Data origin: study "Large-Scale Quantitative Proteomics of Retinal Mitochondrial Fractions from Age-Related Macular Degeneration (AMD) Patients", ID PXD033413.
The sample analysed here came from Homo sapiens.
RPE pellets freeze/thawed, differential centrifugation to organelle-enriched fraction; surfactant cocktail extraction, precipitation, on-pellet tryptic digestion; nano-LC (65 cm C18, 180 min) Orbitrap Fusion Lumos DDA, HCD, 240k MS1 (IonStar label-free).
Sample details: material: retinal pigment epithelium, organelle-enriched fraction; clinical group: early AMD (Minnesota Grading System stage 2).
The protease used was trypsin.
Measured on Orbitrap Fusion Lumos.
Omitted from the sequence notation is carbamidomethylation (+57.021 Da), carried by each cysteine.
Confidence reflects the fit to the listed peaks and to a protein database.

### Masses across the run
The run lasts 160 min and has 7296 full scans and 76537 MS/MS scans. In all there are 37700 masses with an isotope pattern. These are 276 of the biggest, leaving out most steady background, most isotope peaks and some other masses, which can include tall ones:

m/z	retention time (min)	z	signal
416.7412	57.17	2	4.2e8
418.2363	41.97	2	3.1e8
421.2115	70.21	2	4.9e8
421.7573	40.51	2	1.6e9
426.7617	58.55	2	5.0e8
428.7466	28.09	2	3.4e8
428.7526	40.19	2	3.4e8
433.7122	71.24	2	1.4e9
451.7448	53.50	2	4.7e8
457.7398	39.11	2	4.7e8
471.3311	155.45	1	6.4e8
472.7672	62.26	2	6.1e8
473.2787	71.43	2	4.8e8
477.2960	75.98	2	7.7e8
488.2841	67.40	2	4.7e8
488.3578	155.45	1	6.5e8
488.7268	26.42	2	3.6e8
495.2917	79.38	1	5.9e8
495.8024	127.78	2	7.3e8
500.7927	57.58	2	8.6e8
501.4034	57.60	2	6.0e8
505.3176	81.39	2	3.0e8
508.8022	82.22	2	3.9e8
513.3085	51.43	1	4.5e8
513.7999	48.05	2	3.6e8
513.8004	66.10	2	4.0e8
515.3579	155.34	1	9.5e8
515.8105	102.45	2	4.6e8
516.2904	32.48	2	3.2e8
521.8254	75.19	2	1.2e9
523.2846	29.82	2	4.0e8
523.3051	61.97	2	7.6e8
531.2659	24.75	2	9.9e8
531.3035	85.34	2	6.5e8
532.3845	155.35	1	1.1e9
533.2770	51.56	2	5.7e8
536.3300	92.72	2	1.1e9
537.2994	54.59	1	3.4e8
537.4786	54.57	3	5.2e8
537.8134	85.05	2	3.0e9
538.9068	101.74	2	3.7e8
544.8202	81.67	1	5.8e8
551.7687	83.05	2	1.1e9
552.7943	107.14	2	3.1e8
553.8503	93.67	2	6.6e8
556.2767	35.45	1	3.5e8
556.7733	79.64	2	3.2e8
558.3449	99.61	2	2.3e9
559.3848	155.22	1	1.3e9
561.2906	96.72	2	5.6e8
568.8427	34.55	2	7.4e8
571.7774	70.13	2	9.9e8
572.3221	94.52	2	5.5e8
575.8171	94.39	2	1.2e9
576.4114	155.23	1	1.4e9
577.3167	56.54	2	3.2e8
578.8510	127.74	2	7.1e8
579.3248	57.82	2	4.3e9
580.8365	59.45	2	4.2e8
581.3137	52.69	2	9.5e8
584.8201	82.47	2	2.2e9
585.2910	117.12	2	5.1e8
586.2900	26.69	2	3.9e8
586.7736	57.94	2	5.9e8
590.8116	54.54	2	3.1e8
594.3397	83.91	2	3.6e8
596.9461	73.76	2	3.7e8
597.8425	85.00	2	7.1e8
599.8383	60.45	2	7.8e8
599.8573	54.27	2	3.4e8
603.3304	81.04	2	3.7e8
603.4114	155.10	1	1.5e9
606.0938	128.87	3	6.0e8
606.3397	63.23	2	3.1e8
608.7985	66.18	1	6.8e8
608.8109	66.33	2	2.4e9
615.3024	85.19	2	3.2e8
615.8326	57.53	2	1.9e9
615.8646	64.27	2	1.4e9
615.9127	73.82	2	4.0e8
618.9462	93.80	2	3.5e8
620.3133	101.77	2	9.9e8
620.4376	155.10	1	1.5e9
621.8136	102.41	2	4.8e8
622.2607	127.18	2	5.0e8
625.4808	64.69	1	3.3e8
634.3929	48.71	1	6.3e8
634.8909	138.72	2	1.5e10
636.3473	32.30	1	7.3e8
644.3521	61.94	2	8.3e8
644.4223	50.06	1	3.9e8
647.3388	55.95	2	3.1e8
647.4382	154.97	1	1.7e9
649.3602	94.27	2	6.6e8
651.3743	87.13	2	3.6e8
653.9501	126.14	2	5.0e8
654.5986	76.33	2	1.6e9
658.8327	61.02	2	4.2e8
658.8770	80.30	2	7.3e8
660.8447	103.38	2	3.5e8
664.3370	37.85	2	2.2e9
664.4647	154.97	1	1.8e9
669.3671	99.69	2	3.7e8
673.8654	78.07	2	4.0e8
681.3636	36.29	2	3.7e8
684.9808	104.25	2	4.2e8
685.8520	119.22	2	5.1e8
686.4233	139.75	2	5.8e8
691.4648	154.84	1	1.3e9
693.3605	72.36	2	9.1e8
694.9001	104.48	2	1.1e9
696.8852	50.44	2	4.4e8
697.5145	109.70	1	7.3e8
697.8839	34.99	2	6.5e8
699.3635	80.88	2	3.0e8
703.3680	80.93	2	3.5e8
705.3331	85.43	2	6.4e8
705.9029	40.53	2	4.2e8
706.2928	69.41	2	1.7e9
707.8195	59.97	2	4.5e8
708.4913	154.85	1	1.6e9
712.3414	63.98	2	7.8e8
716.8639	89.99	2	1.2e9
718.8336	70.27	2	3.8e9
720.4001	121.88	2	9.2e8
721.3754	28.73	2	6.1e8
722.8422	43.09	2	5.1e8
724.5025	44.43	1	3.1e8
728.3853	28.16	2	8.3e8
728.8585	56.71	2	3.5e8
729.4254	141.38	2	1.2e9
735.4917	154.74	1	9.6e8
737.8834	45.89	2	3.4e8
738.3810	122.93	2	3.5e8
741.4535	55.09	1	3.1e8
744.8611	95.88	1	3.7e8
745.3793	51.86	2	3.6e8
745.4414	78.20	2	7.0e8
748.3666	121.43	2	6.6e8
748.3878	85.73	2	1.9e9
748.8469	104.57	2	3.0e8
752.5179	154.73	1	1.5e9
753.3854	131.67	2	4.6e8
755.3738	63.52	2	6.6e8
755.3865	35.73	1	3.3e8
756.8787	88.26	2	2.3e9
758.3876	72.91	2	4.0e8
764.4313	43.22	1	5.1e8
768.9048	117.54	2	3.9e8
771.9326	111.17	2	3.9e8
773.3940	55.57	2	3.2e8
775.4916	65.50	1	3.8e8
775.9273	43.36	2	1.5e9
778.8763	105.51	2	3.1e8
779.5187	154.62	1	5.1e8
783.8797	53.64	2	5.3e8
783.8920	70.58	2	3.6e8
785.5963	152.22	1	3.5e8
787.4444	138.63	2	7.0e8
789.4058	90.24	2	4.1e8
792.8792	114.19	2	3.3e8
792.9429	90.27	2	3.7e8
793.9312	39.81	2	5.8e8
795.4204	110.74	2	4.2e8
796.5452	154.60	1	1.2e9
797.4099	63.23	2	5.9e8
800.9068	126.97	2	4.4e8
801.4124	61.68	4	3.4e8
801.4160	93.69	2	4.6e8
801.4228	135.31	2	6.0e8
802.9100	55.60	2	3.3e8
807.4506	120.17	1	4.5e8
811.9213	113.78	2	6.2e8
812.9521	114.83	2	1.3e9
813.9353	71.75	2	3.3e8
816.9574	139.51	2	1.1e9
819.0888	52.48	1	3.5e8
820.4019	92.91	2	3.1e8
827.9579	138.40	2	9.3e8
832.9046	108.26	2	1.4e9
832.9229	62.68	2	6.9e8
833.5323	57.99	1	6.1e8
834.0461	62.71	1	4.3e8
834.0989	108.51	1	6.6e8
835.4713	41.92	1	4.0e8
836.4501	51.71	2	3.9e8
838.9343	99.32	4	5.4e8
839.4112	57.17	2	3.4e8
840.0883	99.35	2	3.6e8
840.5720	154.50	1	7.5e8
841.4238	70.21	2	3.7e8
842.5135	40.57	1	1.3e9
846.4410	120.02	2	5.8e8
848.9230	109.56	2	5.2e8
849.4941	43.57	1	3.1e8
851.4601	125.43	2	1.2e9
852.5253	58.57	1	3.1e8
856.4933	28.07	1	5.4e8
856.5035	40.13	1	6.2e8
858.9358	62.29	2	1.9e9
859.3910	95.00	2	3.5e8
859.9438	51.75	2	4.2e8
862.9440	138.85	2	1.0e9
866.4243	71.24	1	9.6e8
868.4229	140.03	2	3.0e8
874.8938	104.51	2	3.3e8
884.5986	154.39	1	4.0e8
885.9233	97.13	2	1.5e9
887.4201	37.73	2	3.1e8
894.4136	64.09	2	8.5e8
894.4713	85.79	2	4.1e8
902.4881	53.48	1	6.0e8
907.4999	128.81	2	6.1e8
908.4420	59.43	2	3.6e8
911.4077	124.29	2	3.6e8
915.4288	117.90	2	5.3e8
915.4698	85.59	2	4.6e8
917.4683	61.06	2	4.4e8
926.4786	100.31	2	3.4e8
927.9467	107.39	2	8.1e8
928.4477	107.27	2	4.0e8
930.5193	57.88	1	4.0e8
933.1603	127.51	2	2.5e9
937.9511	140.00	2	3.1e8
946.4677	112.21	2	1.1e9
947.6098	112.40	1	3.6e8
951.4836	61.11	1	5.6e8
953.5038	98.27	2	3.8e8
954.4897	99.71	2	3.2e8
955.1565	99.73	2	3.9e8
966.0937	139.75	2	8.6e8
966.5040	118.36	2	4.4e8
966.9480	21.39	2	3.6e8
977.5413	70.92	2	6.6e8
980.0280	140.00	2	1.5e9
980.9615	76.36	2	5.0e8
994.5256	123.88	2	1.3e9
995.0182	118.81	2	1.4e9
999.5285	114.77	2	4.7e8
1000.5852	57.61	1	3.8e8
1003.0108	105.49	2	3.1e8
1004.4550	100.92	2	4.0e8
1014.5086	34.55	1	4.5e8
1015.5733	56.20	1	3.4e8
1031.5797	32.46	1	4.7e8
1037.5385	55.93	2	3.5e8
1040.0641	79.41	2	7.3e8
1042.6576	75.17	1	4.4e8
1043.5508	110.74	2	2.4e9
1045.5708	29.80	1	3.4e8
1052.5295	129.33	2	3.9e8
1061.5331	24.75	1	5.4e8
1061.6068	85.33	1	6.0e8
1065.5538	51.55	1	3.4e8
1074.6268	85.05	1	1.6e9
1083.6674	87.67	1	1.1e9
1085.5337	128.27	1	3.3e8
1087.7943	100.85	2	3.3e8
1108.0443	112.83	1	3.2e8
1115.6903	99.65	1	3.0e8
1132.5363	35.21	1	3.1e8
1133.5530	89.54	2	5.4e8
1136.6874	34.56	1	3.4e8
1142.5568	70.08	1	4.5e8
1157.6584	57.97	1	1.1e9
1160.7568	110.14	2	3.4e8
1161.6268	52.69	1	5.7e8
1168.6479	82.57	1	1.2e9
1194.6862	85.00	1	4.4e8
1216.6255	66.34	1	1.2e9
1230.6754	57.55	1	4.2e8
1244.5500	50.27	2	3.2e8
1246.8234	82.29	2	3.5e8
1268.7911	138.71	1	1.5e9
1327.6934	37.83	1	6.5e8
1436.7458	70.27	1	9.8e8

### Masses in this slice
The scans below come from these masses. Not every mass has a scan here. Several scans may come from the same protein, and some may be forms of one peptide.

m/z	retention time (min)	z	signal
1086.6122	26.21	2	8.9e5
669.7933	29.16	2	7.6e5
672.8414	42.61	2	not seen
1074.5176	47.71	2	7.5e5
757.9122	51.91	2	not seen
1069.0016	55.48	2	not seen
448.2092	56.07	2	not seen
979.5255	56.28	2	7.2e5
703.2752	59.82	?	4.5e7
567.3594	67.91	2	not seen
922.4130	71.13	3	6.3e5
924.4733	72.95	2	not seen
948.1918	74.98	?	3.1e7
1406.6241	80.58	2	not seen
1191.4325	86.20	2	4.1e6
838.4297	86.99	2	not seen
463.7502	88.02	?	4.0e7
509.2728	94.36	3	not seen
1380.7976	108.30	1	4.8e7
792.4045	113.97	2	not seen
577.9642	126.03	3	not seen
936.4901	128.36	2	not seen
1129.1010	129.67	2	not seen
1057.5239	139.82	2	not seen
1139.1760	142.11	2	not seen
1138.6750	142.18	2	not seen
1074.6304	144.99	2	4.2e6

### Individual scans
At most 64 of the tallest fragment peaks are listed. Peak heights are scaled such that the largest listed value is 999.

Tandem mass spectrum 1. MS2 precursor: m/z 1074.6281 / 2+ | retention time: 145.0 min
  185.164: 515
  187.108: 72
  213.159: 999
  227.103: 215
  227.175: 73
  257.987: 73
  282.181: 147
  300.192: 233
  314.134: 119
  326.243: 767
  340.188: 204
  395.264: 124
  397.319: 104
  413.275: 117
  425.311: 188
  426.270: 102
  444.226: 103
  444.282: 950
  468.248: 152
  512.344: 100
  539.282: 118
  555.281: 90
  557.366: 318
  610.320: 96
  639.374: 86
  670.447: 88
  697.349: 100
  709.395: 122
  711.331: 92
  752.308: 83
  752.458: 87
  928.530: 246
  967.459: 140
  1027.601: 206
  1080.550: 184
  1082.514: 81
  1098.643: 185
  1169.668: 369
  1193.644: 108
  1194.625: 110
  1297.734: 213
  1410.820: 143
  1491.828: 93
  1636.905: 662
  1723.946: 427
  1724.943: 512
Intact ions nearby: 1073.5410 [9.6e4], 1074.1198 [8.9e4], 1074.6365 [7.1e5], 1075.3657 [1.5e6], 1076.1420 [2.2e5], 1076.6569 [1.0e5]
Identified fragments: 444.282: y4, 557.366: y5 +L, 670.447: y6 +I, 928.530: y8 +EE, 1027.601: y9 +V, 1098.643: y10 +A, 1169.668: y11 +A, 1297.734: y12 +Q, 1410.820: y13 +L, 1636.905: y15 +PE, 1723.946: y16 +S, 213.159: b2 +VL, 326.243: b3 +L, 425.311: b4 +V, 512.344: b5 +S, 426.270: y4-H2O, 185.164: a2, 397.319: a4, 187.108: int(VS), 227.103: int(PE), 227.175: int(LL), 282.181: int(LVS-H2O), 300.192: int(LVS), 314.134: int(SPE), 340.188: int(PEL), 413.275: int(LLVS), 468.248: int(PELQ), 539.282: int(PELQA), 610.320: int(PELQAA), 1724.943: y16 isotope
ID: VLLVSPELQAAVEEILPSLK
Probability correct: 99%
Not ruled out: none in contention

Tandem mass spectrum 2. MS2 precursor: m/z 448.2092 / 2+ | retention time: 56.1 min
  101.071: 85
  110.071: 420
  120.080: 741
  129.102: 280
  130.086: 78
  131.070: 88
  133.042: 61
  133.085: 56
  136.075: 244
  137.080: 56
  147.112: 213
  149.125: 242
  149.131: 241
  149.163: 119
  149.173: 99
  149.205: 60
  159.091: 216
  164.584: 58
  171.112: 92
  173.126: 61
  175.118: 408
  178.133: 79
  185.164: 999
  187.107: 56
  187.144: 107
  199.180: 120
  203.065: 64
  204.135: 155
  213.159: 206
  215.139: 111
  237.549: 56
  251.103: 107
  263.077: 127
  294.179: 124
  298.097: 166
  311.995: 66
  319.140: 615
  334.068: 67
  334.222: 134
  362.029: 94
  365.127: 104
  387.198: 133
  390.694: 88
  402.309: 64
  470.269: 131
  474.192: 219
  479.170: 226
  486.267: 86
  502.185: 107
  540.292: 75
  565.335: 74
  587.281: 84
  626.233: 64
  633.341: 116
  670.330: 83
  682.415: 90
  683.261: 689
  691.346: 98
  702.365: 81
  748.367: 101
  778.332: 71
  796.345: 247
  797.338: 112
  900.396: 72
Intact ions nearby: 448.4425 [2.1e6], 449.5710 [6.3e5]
Identified fragments: 319.140: y2 +HY, 479.170: y3 +C, 626.233: y4 +F, 683.261: y5 +G, 796.345: y6 +L, 213.159: b2 +VL, 185.164: a2, 171.112: int(LG), 298.097: int(CH), 365.127: int(GFC), 502.185: int(GFCH), 110.071: imm(H), 120.080: imm(F), 133.042: imm(C(cam)), 136.075: imm(Y), 137.080: imm(Y) isotope
ID: VLGFCHY
Probability correct: 98%
Not ruled out: none in contention

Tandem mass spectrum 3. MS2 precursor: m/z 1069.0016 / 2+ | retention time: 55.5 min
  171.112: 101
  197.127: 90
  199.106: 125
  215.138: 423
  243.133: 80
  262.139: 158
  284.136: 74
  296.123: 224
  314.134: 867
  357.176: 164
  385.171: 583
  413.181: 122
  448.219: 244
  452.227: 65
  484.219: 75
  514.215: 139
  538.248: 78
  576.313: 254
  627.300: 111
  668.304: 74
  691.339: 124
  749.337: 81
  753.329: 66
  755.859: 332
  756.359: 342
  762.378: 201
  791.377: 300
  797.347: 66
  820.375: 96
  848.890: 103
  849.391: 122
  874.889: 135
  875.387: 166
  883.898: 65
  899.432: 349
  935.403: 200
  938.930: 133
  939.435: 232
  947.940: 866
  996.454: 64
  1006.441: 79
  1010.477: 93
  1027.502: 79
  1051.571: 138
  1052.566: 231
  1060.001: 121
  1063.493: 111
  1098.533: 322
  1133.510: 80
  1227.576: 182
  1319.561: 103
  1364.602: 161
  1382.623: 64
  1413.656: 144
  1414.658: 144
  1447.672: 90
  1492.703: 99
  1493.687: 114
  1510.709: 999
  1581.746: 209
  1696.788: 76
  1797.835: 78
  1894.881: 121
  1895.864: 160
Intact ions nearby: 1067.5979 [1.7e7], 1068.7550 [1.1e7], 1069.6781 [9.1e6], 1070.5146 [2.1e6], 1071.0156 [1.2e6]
Identified fragments: 262.139: y2 +DK, 448.219: y3 +W, 576.313: y4 +K, 691.339: y5 +D, 762.378: y6 +A, 899.432: y7 +H, 1027.502: y8 +Q, 1098.533: y9 +A, 1227.576: y10 +E, 1413.656: y11 +W, 1510.709: y12 +P, 755.859: y12^2+, 1581.746: y13 +A, 791.377: y13^2+, 1696.788: y14 +D, 848.890: y14^2+, 1797.835: y15 +T, 1894.881: y16 +P, 947.940: y16^2+, 243.133: b2 +EI, 627.300: b6, 1010.477: y8-NH3, 1492.703: y12-H2O, 1493.687: y12-NH3, 938.930: y16-H2O^2+, 939.435: y16-NH3^2+, 538.248: b5-H2O, 215.138: a2, 1060.001: p-H2O^2+, 171.112: int(PT-CO), 199.106: int(PT), 296.123: int(PTD-H2O), 314.134: int(PTD), 385.171: int(PTDA), 413.181: int(PWE), 452.227: int(HADK), 484.219: int(APWE), 668.304: int(PTDAPW), 749.337: int(PWEAQH), 756.359: y12^2+ isotope, 849.391: y14^2+ isotope, 1414.658: y11 isotope
ID: EIPTDAPWEAQHADKWDK
Probability correct: 99%
Not ruled out: none in contention

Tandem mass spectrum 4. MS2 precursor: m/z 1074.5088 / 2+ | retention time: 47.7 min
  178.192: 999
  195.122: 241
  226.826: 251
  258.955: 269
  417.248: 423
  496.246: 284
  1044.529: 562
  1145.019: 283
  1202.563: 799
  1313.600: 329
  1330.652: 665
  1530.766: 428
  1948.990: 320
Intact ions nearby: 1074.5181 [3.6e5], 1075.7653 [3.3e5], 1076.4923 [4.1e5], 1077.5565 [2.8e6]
Identified fragments: 417.248: y3 +LER, 1202.563: y14, 1330.652: y15 +Q, 1530.766: y17 +SL, 1313.600: y15-NH3
ID: AAAESSTSLQSAGAGGGGVGDLER
Probability correct: 60%
Not ruled out: none in contention

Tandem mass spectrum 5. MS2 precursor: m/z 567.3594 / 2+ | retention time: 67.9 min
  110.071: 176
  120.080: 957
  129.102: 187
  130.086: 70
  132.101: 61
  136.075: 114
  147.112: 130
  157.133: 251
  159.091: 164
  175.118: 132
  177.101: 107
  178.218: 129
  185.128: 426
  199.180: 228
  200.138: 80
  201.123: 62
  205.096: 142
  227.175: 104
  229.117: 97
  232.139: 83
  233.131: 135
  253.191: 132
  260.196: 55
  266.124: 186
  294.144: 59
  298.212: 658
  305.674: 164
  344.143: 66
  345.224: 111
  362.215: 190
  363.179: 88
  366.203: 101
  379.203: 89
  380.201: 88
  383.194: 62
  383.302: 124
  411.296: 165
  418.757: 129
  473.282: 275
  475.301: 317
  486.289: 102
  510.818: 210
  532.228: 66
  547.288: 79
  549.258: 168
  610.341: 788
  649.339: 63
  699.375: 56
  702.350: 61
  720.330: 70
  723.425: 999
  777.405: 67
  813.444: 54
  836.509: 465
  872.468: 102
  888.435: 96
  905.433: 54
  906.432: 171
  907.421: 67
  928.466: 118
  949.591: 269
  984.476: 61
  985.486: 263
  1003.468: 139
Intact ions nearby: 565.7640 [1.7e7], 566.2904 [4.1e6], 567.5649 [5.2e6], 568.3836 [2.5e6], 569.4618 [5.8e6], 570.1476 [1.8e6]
Identified fragments: 175.118: y1 +R, 232.139: y2 +G, 345.224: y3 +L, 473.282: y4 +Q, 610.341: y5 +H, 305.674: y5^2+, 723.425: y6 +L, 362.215: y6^2+, 836.509: y7 +I, 418.757: y7^2+, 949.591: y8 +L, 475.301: y8^2+, 510.818: y9^2+ +A, 185.128: b2 +LA, 298.212: b3 +L, 411.296: b4 +I, 157.133: a2, 383.302: a4, 199.180: int(LI-CO), 227.175: int(LI), 266.124: int(HQ), 110.071: imm(H)
ID: LALILHQLGR
Probability correct: 99%
Not ruled out: none in contention

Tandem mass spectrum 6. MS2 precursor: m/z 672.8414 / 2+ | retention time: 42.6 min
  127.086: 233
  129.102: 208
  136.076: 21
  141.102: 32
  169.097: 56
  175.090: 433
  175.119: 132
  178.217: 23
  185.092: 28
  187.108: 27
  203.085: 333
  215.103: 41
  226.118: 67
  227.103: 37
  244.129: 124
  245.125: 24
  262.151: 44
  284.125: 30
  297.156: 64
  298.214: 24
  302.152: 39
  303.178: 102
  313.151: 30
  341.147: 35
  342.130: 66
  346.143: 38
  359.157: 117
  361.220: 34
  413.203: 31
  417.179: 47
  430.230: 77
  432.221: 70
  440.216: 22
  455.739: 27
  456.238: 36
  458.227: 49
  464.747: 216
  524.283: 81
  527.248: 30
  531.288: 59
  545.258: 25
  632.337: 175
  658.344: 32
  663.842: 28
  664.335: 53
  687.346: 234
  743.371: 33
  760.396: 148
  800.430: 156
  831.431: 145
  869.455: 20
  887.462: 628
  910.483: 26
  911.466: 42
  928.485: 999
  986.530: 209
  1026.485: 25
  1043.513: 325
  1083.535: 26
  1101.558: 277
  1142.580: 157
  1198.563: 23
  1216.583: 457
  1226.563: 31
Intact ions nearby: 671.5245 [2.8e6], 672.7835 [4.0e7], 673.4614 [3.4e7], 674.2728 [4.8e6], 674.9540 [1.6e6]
Identified fragments: 175.119: y1 +R, 262.151: y2 +S, 361.220: y3 +V, 524.283: y4 +Y, 687.346: y5 +Y, 800.430: y6 +I, 887.462: y7 +S, 986.530: y8 +V, 1101.558: y9 +D, 1216.583: y10 +D, 244.129: b2 +KD, 359.157: b3 +D, 458.227: b4 +V, 545.258: b5 +S, 658.344: b6 +I, 1083.535: b9 +YYV, 245.125: y2-NH3, 869.455: y7-H2O, 226.118: b2-H2O, 227.103: b2-NH3, 341.147: b3-H2O, 342.130: b3-NH3, 440.216: b4-H2O, 527.248: b5-H2O, 430.230: a4, 663.842: p-H2O^2+, 664.335: p-NH3^2+, 169.097: int(VS-H2O), 187.108: int(VS), 215.103: int(DV), 136.076: imm(Y)
ID: KDDVSIYYVSR
Probability correct: 99%
Not ruled out: none in contention

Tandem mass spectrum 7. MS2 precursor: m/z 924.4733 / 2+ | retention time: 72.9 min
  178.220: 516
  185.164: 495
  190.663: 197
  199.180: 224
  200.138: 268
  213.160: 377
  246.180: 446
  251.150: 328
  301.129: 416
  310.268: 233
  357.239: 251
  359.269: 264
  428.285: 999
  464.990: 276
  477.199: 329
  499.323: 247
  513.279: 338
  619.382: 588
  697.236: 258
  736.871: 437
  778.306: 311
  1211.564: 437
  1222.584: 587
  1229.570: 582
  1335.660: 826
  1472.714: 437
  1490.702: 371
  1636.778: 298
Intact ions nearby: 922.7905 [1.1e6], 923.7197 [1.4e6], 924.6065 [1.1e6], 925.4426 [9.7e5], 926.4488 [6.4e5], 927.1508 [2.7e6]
Identified fragments: 246.180: y2 +VK, 359.269: y3 +L, 619.382: y5 +PY, 1222.584: y10, 1335.660: y11 +L, 1472.714: y12 +H, 736.871: y12^2+, 213.160: b2 +VI, 513.279: b4 +YH, 1229.570: b10, 1211.564: b10-H2O, 185.164: a2, 251.150: int(HL), 301.129: int(YH)
ID: VIYHLDEEETPYLVK
Probability correct: 99%
Not ruled out: none in contention

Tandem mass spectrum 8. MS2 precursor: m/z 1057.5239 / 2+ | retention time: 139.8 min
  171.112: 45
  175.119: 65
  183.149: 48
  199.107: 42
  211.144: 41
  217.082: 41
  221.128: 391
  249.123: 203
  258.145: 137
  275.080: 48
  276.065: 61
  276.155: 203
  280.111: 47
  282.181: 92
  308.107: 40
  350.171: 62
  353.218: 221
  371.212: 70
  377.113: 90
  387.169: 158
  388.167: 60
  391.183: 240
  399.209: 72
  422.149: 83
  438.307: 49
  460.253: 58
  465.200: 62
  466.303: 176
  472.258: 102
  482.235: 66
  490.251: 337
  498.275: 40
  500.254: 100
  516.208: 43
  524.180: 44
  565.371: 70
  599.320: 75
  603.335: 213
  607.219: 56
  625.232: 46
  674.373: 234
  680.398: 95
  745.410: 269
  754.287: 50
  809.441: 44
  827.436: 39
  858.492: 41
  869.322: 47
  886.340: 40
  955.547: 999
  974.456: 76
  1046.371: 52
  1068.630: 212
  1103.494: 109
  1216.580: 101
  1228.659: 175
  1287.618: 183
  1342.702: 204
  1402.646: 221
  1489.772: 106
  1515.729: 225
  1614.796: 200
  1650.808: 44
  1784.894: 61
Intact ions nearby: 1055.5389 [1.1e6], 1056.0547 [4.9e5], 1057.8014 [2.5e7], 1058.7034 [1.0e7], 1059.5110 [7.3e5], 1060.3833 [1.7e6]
Identified fragments: 175.119: y1 +R, 460.253: y4 +GIN[Deamidated], 974.456: y8, 1103.494: y9 +E, 1216.580: y10 +L, 1287.618: y11 +A, 1402.646: y12 +D, 1515.729: y13 +L, 1614.796: y14 +V, 1784.894: y16 +GI, 199.107: b2 +TP, 387.169: b4 +MG, 500.254: b5 +I, 599.320: b6 +V, 827.436: b8 +LD, 171.112: a2, 472.258: a5, 399.209: int(PMGI), 498.275: int(PMGIV)
ID: TPMGIVLDALEQQEEGIN[Deamidated]R
Probability correct: 90%
Not ruled out: none in contention

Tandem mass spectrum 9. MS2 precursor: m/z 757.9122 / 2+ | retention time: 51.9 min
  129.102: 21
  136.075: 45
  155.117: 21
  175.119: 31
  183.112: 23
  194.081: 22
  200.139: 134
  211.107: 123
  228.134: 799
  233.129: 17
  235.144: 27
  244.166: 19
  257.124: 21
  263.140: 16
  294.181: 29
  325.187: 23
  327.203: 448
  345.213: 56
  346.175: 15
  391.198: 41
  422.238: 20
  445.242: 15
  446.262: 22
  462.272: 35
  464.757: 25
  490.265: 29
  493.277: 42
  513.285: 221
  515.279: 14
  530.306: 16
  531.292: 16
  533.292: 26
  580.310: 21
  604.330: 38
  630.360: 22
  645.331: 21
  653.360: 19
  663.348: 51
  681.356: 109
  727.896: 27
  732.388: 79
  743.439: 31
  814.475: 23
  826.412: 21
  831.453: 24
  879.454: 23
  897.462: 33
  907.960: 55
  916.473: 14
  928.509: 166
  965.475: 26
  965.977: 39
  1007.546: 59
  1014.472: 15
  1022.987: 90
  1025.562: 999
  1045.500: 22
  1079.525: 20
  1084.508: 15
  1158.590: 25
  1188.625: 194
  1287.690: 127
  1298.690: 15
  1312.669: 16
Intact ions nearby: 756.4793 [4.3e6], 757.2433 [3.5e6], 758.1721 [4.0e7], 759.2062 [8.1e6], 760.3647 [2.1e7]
Identified fragments: 345.213: y3 +PTK, 446.262: y4 +T, 533.292: y5 +S, 604.330: y6 +A, 732.388: y8 +GA, 831.453: y9 +V, 928.509: y10 +P, 464.757: y10^2+, 1025.562: y11 +P, 513.285: y11^2+, 1188.625: y12 +Y, 1287.690: y13 +V, 228.134: b2 +VQ, 327.203: b3 +V, 490.265: b4 +Y, 129.102: y1-H2O, 515.279: y5-H2O, 1007.546: y11-H2O, 211.107: b2-NH3, 200.139: a2, 462.272: a4, 235.144: int(VY-CO), 263.140: int(VY), 294.181: int(PPV), 325.187: int(PVGA), 391.198: int(QVY), 422.238: int(PPVGA), 493.277: int(PPVGAA), 136.075: imm(Y)
ID: VQVYPPVGAASTPTK
Probability correct: 99%
Not ruled out: none in contention
Further peaks fit a co-eluting peptide: NIDDGTSDRPYSHALVAGIDR, 3+, precursor 758.03. Ions: 175.119: y1, 531.292: y5, 630.360: y6, 743.439: y7, 814.475: y8, 1298.690: y12

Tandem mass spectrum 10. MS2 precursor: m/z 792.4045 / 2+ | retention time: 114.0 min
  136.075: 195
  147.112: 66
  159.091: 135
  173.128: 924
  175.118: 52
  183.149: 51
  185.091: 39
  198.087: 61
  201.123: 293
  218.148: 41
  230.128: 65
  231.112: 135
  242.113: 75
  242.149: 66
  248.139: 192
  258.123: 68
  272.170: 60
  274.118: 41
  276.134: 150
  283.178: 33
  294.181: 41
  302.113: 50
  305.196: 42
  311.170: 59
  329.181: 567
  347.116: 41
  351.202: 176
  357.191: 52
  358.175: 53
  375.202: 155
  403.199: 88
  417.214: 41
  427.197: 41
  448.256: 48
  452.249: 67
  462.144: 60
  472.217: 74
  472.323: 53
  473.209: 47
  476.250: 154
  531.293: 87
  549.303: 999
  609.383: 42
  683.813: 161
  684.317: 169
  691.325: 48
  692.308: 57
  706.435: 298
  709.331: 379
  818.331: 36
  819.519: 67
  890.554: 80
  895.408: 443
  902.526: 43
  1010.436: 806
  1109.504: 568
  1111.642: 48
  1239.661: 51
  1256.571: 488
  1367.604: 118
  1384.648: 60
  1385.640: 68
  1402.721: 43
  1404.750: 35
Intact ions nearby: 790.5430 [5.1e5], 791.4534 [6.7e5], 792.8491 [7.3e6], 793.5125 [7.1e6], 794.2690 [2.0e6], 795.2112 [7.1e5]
Identified fragments: no assignments
ID: not identified
A peptide near this m/z would explain some peaks: SIQFVDWCPTGFK, 2+, precursor 792.88. Ions: 147.112: y1, 201.123: b2, 294.181: y2, 329.181: b3, 351.202: y3, 452.249: y4, 476.250: b4, 549.303: y5, 709.331: y6, 895.408: y7, 1010.436: y8, 1109.504: y9, 1256.571: y10

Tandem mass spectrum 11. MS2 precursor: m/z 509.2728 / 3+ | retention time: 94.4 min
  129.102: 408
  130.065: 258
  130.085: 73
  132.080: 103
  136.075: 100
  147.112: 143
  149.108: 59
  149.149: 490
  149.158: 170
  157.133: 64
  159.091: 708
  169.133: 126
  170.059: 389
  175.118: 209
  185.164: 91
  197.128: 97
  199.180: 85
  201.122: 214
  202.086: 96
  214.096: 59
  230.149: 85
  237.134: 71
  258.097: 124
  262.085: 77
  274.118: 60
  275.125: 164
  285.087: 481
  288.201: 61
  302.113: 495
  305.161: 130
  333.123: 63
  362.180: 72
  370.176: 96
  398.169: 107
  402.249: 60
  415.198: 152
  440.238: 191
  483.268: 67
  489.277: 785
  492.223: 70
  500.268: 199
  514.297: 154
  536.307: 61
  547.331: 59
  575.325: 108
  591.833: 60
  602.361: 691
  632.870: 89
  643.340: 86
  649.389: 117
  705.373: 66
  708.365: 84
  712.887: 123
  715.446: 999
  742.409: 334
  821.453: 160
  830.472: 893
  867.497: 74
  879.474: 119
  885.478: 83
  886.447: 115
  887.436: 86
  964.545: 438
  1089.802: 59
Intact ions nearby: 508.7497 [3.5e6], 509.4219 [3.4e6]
Identified fragments: 147.112: y1 +K, 536.307: y4 +EFL, 649.389: y5 +L, 867.497: y7 +AF, 964.545: y8 +P, 632.870: y11^2+ +ATK, 712.887: y12^2+ +C, 262.085: b2 +TC, 333.123: b3 +A, 129.102: y1-H2O, 130.085: y1-NH3
ID: TCATKPAFLEFLK
Probability correct: 90%
Not ruled out: none in contention
Further peaks fit a co-eluting peptide: WDLISNLR, 2+, precursor 508.78. Ions: 175.118: y1, 288.201: y2, 302.113: b2, 415.198: b3, 489.277: y4, 602.361: y5, 715.446: y6, 830.472: y7

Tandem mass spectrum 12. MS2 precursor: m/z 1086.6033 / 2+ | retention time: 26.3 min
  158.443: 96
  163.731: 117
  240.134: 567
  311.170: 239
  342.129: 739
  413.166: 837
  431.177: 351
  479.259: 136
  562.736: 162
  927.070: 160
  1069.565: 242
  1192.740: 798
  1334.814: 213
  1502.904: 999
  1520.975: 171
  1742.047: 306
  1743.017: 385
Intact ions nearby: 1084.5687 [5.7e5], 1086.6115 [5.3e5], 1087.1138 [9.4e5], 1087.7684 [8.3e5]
Identified fragments: no assignments
ID: unidentified

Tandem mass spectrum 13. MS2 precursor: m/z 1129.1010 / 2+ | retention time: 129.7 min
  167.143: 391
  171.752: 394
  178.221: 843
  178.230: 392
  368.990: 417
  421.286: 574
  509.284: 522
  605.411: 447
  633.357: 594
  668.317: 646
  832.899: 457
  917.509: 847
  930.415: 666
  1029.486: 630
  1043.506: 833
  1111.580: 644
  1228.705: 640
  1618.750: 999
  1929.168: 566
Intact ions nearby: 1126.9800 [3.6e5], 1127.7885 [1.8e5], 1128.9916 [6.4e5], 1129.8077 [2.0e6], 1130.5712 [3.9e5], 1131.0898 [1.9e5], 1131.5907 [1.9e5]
Identified fragments: 633.357: y7, 917.509: y11, 668.317: b7, 930.415: b9 +FD, 1029.486: b10 +V
ID: ASIAGHMFDVVVIGGGISGLSAAK
Probability correct: 60%
Not ruled out: none in contention

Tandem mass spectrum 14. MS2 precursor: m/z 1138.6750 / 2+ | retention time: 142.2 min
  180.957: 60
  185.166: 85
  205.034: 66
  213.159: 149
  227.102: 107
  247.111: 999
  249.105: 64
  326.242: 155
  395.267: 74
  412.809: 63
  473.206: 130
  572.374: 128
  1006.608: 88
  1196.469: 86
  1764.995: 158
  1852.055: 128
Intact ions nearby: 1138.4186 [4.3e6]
Compared with scan 1, the neutral mass is about 128.09 Da heavier. Recurring here: scan 1's b2 and b3. Shifted by that mass: scan 1's y4 to 572.374 (y5 here), y15 to 1764.995 (y16 here).
Identified fragments: 572.374: y5, 1764.995: y16, 213.159: b2 +VL, 326.242: b3 +L, 185.166: a2
ID: VLLVSPELQAAVEEILPSLKK
Probability correct: 90%
Not ruled out: none in contention

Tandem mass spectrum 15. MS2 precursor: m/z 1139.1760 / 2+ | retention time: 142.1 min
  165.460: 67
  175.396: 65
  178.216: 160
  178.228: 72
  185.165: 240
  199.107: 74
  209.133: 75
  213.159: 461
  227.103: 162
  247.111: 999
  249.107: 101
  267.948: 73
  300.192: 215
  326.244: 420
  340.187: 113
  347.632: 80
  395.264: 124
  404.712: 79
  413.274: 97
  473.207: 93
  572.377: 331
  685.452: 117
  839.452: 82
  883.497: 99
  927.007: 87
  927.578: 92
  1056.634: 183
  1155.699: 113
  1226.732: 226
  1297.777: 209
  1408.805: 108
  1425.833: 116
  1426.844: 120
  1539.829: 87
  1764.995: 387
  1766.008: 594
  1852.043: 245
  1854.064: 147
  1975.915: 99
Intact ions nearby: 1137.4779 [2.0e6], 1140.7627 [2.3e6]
Identified fragments: 572.377: y5, 685.452: y6 +L, 927.578: y8 +EI, 1056.634: y9 +E, 1155.699: y10 +V, 1226.732: y11 +A, 1297.777: y12 +A, 1425.833: y13 +Q, 1764.995: y16 +PEL, 1852.043: y17 +S, 213.159: b2 +VL, 326.244: b3 +L, 1408.805: y13-NH3, 185.165: a2, 199.107: int(PE-CO), 227.103: int(PE), 300.192: int(LVS), 340.187: int(PEL), 413.274: int(LLVS), 1426.844: y13 isotope, 1766.008: y16 isotope
ID: VLLVSPELQAAVEEILPSLKK via the M+1 peak
Probability correct: 99%
Not ruled out: none in contention

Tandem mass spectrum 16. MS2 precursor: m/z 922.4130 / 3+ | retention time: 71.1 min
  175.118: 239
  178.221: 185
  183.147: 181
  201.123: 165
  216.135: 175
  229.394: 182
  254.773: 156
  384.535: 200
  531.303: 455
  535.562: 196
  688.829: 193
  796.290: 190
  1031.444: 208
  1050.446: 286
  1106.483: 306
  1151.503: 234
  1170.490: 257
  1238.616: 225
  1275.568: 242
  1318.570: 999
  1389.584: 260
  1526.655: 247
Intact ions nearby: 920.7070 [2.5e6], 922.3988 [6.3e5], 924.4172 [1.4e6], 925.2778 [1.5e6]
Identified fragments: 175.118: y1 +R, 1106.483: y9, 1318.570: y11 +PD, 1389.584: y12 +A, 1526.655: y13 +H, 216.135: b2 +KS, 1031.444: y8-H2O
ID: KSPLYDNCFLHAPDGQPLCTCDR via the M+1 peak
Probability correct: 75%
Not ruled out: KSPLYDN[Deamidated]CFLHAPDGQPLCTCDR (confidence 10%)

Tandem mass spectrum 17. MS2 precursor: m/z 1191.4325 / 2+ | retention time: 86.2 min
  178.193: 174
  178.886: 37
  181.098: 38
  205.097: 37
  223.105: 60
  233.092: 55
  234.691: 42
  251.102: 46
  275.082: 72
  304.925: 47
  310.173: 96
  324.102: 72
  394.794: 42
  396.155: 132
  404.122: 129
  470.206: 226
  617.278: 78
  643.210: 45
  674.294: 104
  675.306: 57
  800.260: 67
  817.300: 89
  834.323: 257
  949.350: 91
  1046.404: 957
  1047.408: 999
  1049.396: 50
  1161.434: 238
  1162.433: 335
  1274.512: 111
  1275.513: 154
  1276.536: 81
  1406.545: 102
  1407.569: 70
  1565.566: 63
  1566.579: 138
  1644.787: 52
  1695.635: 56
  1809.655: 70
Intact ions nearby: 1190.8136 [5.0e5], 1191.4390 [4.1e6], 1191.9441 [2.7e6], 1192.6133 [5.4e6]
Identified fragments: 310.173: y2 +YK, 470.206: y3 +C, 617.278: y4 +F, 674.294: y5 +G, 834.323: y6 +C, 949.350: y7 +D, 1046.404: y8 +P, 1161.434: y9 +D, 1274.512: y10 +L, 1565.566: y12 +CM, 251.102: b2 +YS, 817.300: y6-NH3, 233.092: b2-H2O, 396.155: b3-H2O, 800.260: b6-NH3, 223.105: a2, 205.097: int(GF), 275.082: int(CN), 324.102: int(YC), 404.122: int(CNE), 1047.408: y8 isotope, 1162.433: y9 isotope, 1275.513: y10 isotope
ID: YSYCNECMLDPDCGFCYK
Probability correct: 99%
Not ruled out: none in contention

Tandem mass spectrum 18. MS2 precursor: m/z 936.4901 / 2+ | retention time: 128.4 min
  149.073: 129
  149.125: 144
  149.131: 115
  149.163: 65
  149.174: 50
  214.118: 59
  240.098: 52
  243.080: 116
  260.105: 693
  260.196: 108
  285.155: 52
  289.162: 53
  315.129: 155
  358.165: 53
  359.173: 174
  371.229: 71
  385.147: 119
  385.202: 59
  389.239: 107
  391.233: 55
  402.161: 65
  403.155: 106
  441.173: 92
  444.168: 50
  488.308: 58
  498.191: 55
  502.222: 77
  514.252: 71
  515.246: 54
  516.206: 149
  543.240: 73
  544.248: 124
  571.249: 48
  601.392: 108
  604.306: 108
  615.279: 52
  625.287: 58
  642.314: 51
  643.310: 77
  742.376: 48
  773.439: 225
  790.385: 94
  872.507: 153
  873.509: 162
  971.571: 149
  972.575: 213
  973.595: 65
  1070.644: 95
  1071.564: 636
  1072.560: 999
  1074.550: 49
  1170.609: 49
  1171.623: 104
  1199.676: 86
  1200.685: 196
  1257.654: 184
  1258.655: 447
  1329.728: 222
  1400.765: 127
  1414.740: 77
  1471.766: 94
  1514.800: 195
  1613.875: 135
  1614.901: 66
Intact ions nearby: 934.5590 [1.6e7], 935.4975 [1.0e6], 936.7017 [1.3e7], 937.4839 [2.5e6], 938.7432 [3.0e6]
Identified fragments: 260.196: y2 +IK, 389.239: y3 +E, 488.308: y4 +V, 601.392: y5 +L, 773.439: y7 +GD, 872.507: y8 +V, 971.571: y9 +V, 1070.644: y10 +V, 1199.676: y11 +E, 260.105: b2 +MQ, 359.173: b3 +V, 544.248: b5 +NA, 371.229: y3-H2O, 243.080: b2-NH3, 285.155: int(VNA), 315.129: int(NAE), 873.509: y8 isotope
ID: MQVNAEEVVVGDLVEIK
Probability correct: 99%
Not ruled out: none in contention

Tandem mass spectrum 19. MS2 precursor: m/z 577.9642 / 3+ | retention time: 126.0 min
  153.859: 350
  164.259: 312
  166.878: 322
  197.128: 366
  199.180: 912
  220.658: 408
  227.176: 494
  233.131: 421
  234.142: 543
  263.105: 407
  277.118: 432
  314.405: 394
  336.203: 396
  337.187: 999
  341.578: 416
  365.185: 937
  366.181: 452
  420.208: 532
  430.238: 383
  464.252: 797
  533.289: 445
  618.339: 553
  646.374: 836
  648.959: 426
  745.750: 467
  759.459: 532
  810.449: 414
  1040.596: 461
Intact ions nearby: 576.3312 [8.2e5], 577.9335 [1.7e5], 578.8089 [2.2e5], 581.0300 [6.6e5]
Identified fragments: 234.142: y2 +SK, 420.208: y4 +GE, 533.289: y5 +L, 646.374: y6 +L, 759.459: y7 +L, 227.176: b2 +LI, 199.180: a2
ID: LIANDDMAELLLGESK
Probability correct: 90%
Not ruled out: none in contention

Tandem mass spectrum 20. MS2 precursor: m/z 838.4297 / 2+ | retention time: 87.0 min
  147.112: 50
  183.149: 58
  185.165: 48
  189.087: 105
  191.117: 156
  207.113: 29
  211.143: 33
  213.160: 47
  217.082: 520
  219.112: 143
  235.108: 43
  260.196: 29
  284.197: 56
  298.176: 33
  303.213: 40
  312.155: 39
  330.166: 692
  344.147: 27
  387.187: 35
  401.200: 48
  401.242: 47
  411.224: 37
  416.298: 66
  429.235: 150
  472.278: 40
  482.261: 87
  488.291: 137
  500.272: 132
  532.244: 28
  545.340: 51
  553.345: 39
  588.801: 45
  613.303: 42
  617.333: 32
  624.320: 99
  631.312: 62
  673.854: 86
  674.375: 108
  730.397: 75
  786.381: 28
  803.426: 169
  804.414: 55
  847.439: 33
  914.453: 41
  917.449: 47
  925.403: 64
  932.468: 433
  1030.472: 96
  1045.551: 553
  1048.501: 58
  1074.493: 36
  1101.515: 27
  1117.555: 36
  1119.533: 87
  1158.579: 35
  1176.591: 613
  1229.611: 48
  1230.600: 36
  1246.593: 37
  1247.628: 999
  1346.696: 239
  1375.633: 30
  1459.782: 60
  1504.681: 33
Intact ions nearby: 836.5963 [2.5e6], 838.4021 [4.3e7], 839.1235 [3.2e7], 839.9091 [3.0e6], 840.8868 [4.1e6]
Identified fragments: 147.112: y1 +K, 303.213: y2 +R, 416.298: y3 +L, 545.340: y4 +E, 803.426: y6 +EE, 932.468: y7 +E, 1045.551: y8 +L, 1176.591: y9 +M, 588.801: y9^2+, 1247.628: y10 +A, 624.320: y10^2+, 1346.696: y11 +V, 673.854: y11^2+, 1459.782: y12 +L, 730.397: y12^2+, 217.082: b2 +SE, 330.166: b3 +L, 429.235: b4 +V, 500.272: b5 +A, 631.312: b6 +M, 914.453: y7-H2O, 1158.579: y9-H2O, 1229.611: y10-H2O, 1230.600: y10-NH3, 312.155: b3-H2O, 411.224: b4-H2O, 482.261: b5-H2O, 613.303: b6-H2O, 189.087: a2, 401.242: a4, 472.278: a5, 185.165: int(LV-CO), 213.160: int(LV), 284.197: int(LVA)
ID: SELVAMLEEEELRK
Probability correct: 99%
Not ruled out: none in contention

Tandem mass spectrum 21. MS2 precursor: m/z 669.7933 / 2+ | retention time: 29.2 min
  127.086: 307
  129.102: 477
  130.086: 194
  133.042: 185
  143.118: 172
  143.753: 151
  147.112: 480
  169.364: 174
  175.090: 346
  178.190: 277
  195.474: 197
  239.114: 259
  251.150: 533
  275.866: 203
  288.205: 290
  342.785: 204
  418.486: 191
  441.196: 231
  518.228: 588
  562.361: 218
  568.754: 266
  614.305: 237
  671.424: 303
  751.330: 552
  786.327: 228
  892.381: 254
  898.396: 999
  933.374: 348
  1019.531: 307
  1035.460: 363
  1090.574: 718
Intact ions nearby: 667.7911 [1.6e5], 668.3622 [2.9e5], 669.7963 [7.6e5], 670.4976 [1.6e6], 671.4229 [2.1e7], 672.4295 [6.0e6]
Identified fragments: 147.112: y1 +K, 751.330: y6, 898.396: y7 +F, 1035.460: y8 +H, 518.228: y8^2+, 568.754: y9^2+ +T, 441.196: b4, 933.374: b8, 129.102: y1-H2O, 130.086: y1-NH3, 786.327: b7-H2O, 175.090: a2, 239.114: int(TH), 133.042: imm(C(cam))
ID: AMTHFTDECVK
Probability correct: 99%
Not ruled out: none in contention

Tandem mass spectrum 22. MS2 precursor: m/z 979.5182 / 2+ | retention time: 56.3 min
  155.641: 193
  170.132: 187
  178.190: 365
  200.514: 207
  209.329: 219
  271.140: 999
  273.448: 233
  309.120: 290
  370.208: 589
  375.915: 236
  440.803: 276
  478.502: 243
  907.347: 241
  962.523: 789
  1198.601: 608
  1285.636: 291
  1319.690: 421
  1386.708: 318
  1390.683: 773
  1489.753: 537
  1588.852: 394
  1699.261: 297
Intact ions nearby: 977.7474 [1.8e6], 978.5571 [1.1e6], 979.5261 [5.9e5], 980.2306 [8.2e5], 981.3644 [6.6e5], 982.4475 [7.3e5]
Identified fragments: 1390.683: y12, 1489.753: y13 +V, 1588.852: y14 +V, 271.140: b3 +NGV, 370.208: b4 +V
ID: NGVVVVATSNRPPEDLYK
Probability correct: 60%
Not ruled out: none in contention

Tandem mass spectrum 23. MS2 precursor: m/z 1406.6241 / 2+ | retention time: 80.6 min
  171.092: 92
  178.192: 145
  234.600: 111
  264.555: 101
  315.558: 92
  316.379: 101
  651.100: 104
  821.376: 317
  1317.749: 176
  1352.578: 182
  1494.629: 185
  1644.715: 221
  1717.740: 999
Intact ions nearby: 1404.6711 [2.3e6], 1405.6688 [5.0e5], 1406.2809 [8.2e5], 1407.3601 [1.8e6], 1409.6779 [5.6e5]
Identified fragments: 821.376: y8, 1352.578: y13, 1717.740: y17
ID: GWFTSGSSTALPGPNPSTMDSGSGDKDR
Probability correct: 60%
Not ruled out: none in contention

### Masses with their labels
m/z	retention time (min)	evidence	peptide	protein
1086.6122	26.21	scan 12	unknown	-
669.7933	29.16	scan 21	AMTHFTDECVK	TBK1
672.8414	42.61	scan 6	KDDVSIYYVSR	SLC27A2
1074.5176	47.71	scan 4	AAAESSTSLQSAGAGGGGVGDLER (uncertain)	SLC2A13, if the peptide is right
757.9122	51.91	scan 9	VQVYPPVGAASTPTK	SAG
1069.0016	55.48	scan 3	EIPTDAPWEAQHADKWDK	MAOA
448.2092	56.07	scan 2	VLGFCHY	ATP1A3
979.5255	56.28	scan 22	NGVVVVATSNRPPEDLYK (uncertain)	AFG1L, if the peptide is right
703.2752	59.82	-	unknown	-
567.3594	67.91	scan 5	LALILHQLGR	TTC7B
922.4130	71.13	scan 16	KSPLYDNCFLHAPDGQPLCTCDR via the M+1 peak (uncertain)	EXD2
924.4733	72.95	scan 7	VIYHLDEEETPYLVK	DVL2
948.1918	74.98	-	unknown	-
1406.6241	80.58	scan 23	GWFTSGSSTALPGPNPSTMDSGSGDKDR (uncertain)	KIAA1191, if the peptide is right
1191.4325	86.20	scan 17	YSYCNECMLDPDCGFCYK	SLC2A13
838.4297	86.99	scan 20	SELVAMLEEEELRK	ARL1
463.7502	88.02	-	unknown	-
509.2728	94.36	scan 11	TCATKPAFLEFLK	ARHGEF10
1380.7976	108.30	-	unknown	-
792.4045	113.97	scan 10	unknown	-
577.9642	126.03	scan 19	LIANDDMAELLLGESK	TTC7B
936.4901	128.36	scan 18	MQVNAEEVVVGDLVEIK	ATP1A3
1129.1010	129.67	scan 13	ASIAGHMFDVVVIGGGISGLSAAK (uncertain)	MAOA, if the peptide is right
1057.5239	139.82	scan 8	TPMGIVLDALEQQEEGIN[Deamidated]R	ARL6IP5
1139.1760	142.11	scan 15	VLLVSPELQAAVEEILPSLKK via the M+1 peak	SLC27A2
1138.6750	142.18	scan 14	VLLVSPELQAAVEEILPSLKK	SLC27A2
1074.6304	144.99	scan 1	VLLVSPELQAAVEEILPSLK	SLC27A2

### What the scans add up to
- Scans 1, 6, 14 and 15: 3 peptides of Long-chain fatty acid transport protein 2 (SLC27A2, O14975). These scans cover residues 154-184 of its 620 residues.
- Scans 2 and 18: 2 peptides of Sodium/potassium-transporting ATPase subunit alpha-3 (ATP1A3, P13637). These scans cover residues 168-184 and 542-548 of its 1013 residues.
- Scans 5 and 19: 2 peptides of Tetratricopeptide repeat protein 7B (TTC7B, Q86TV6). These scans cover residues 37-52 and 770-779 of its 843 residues.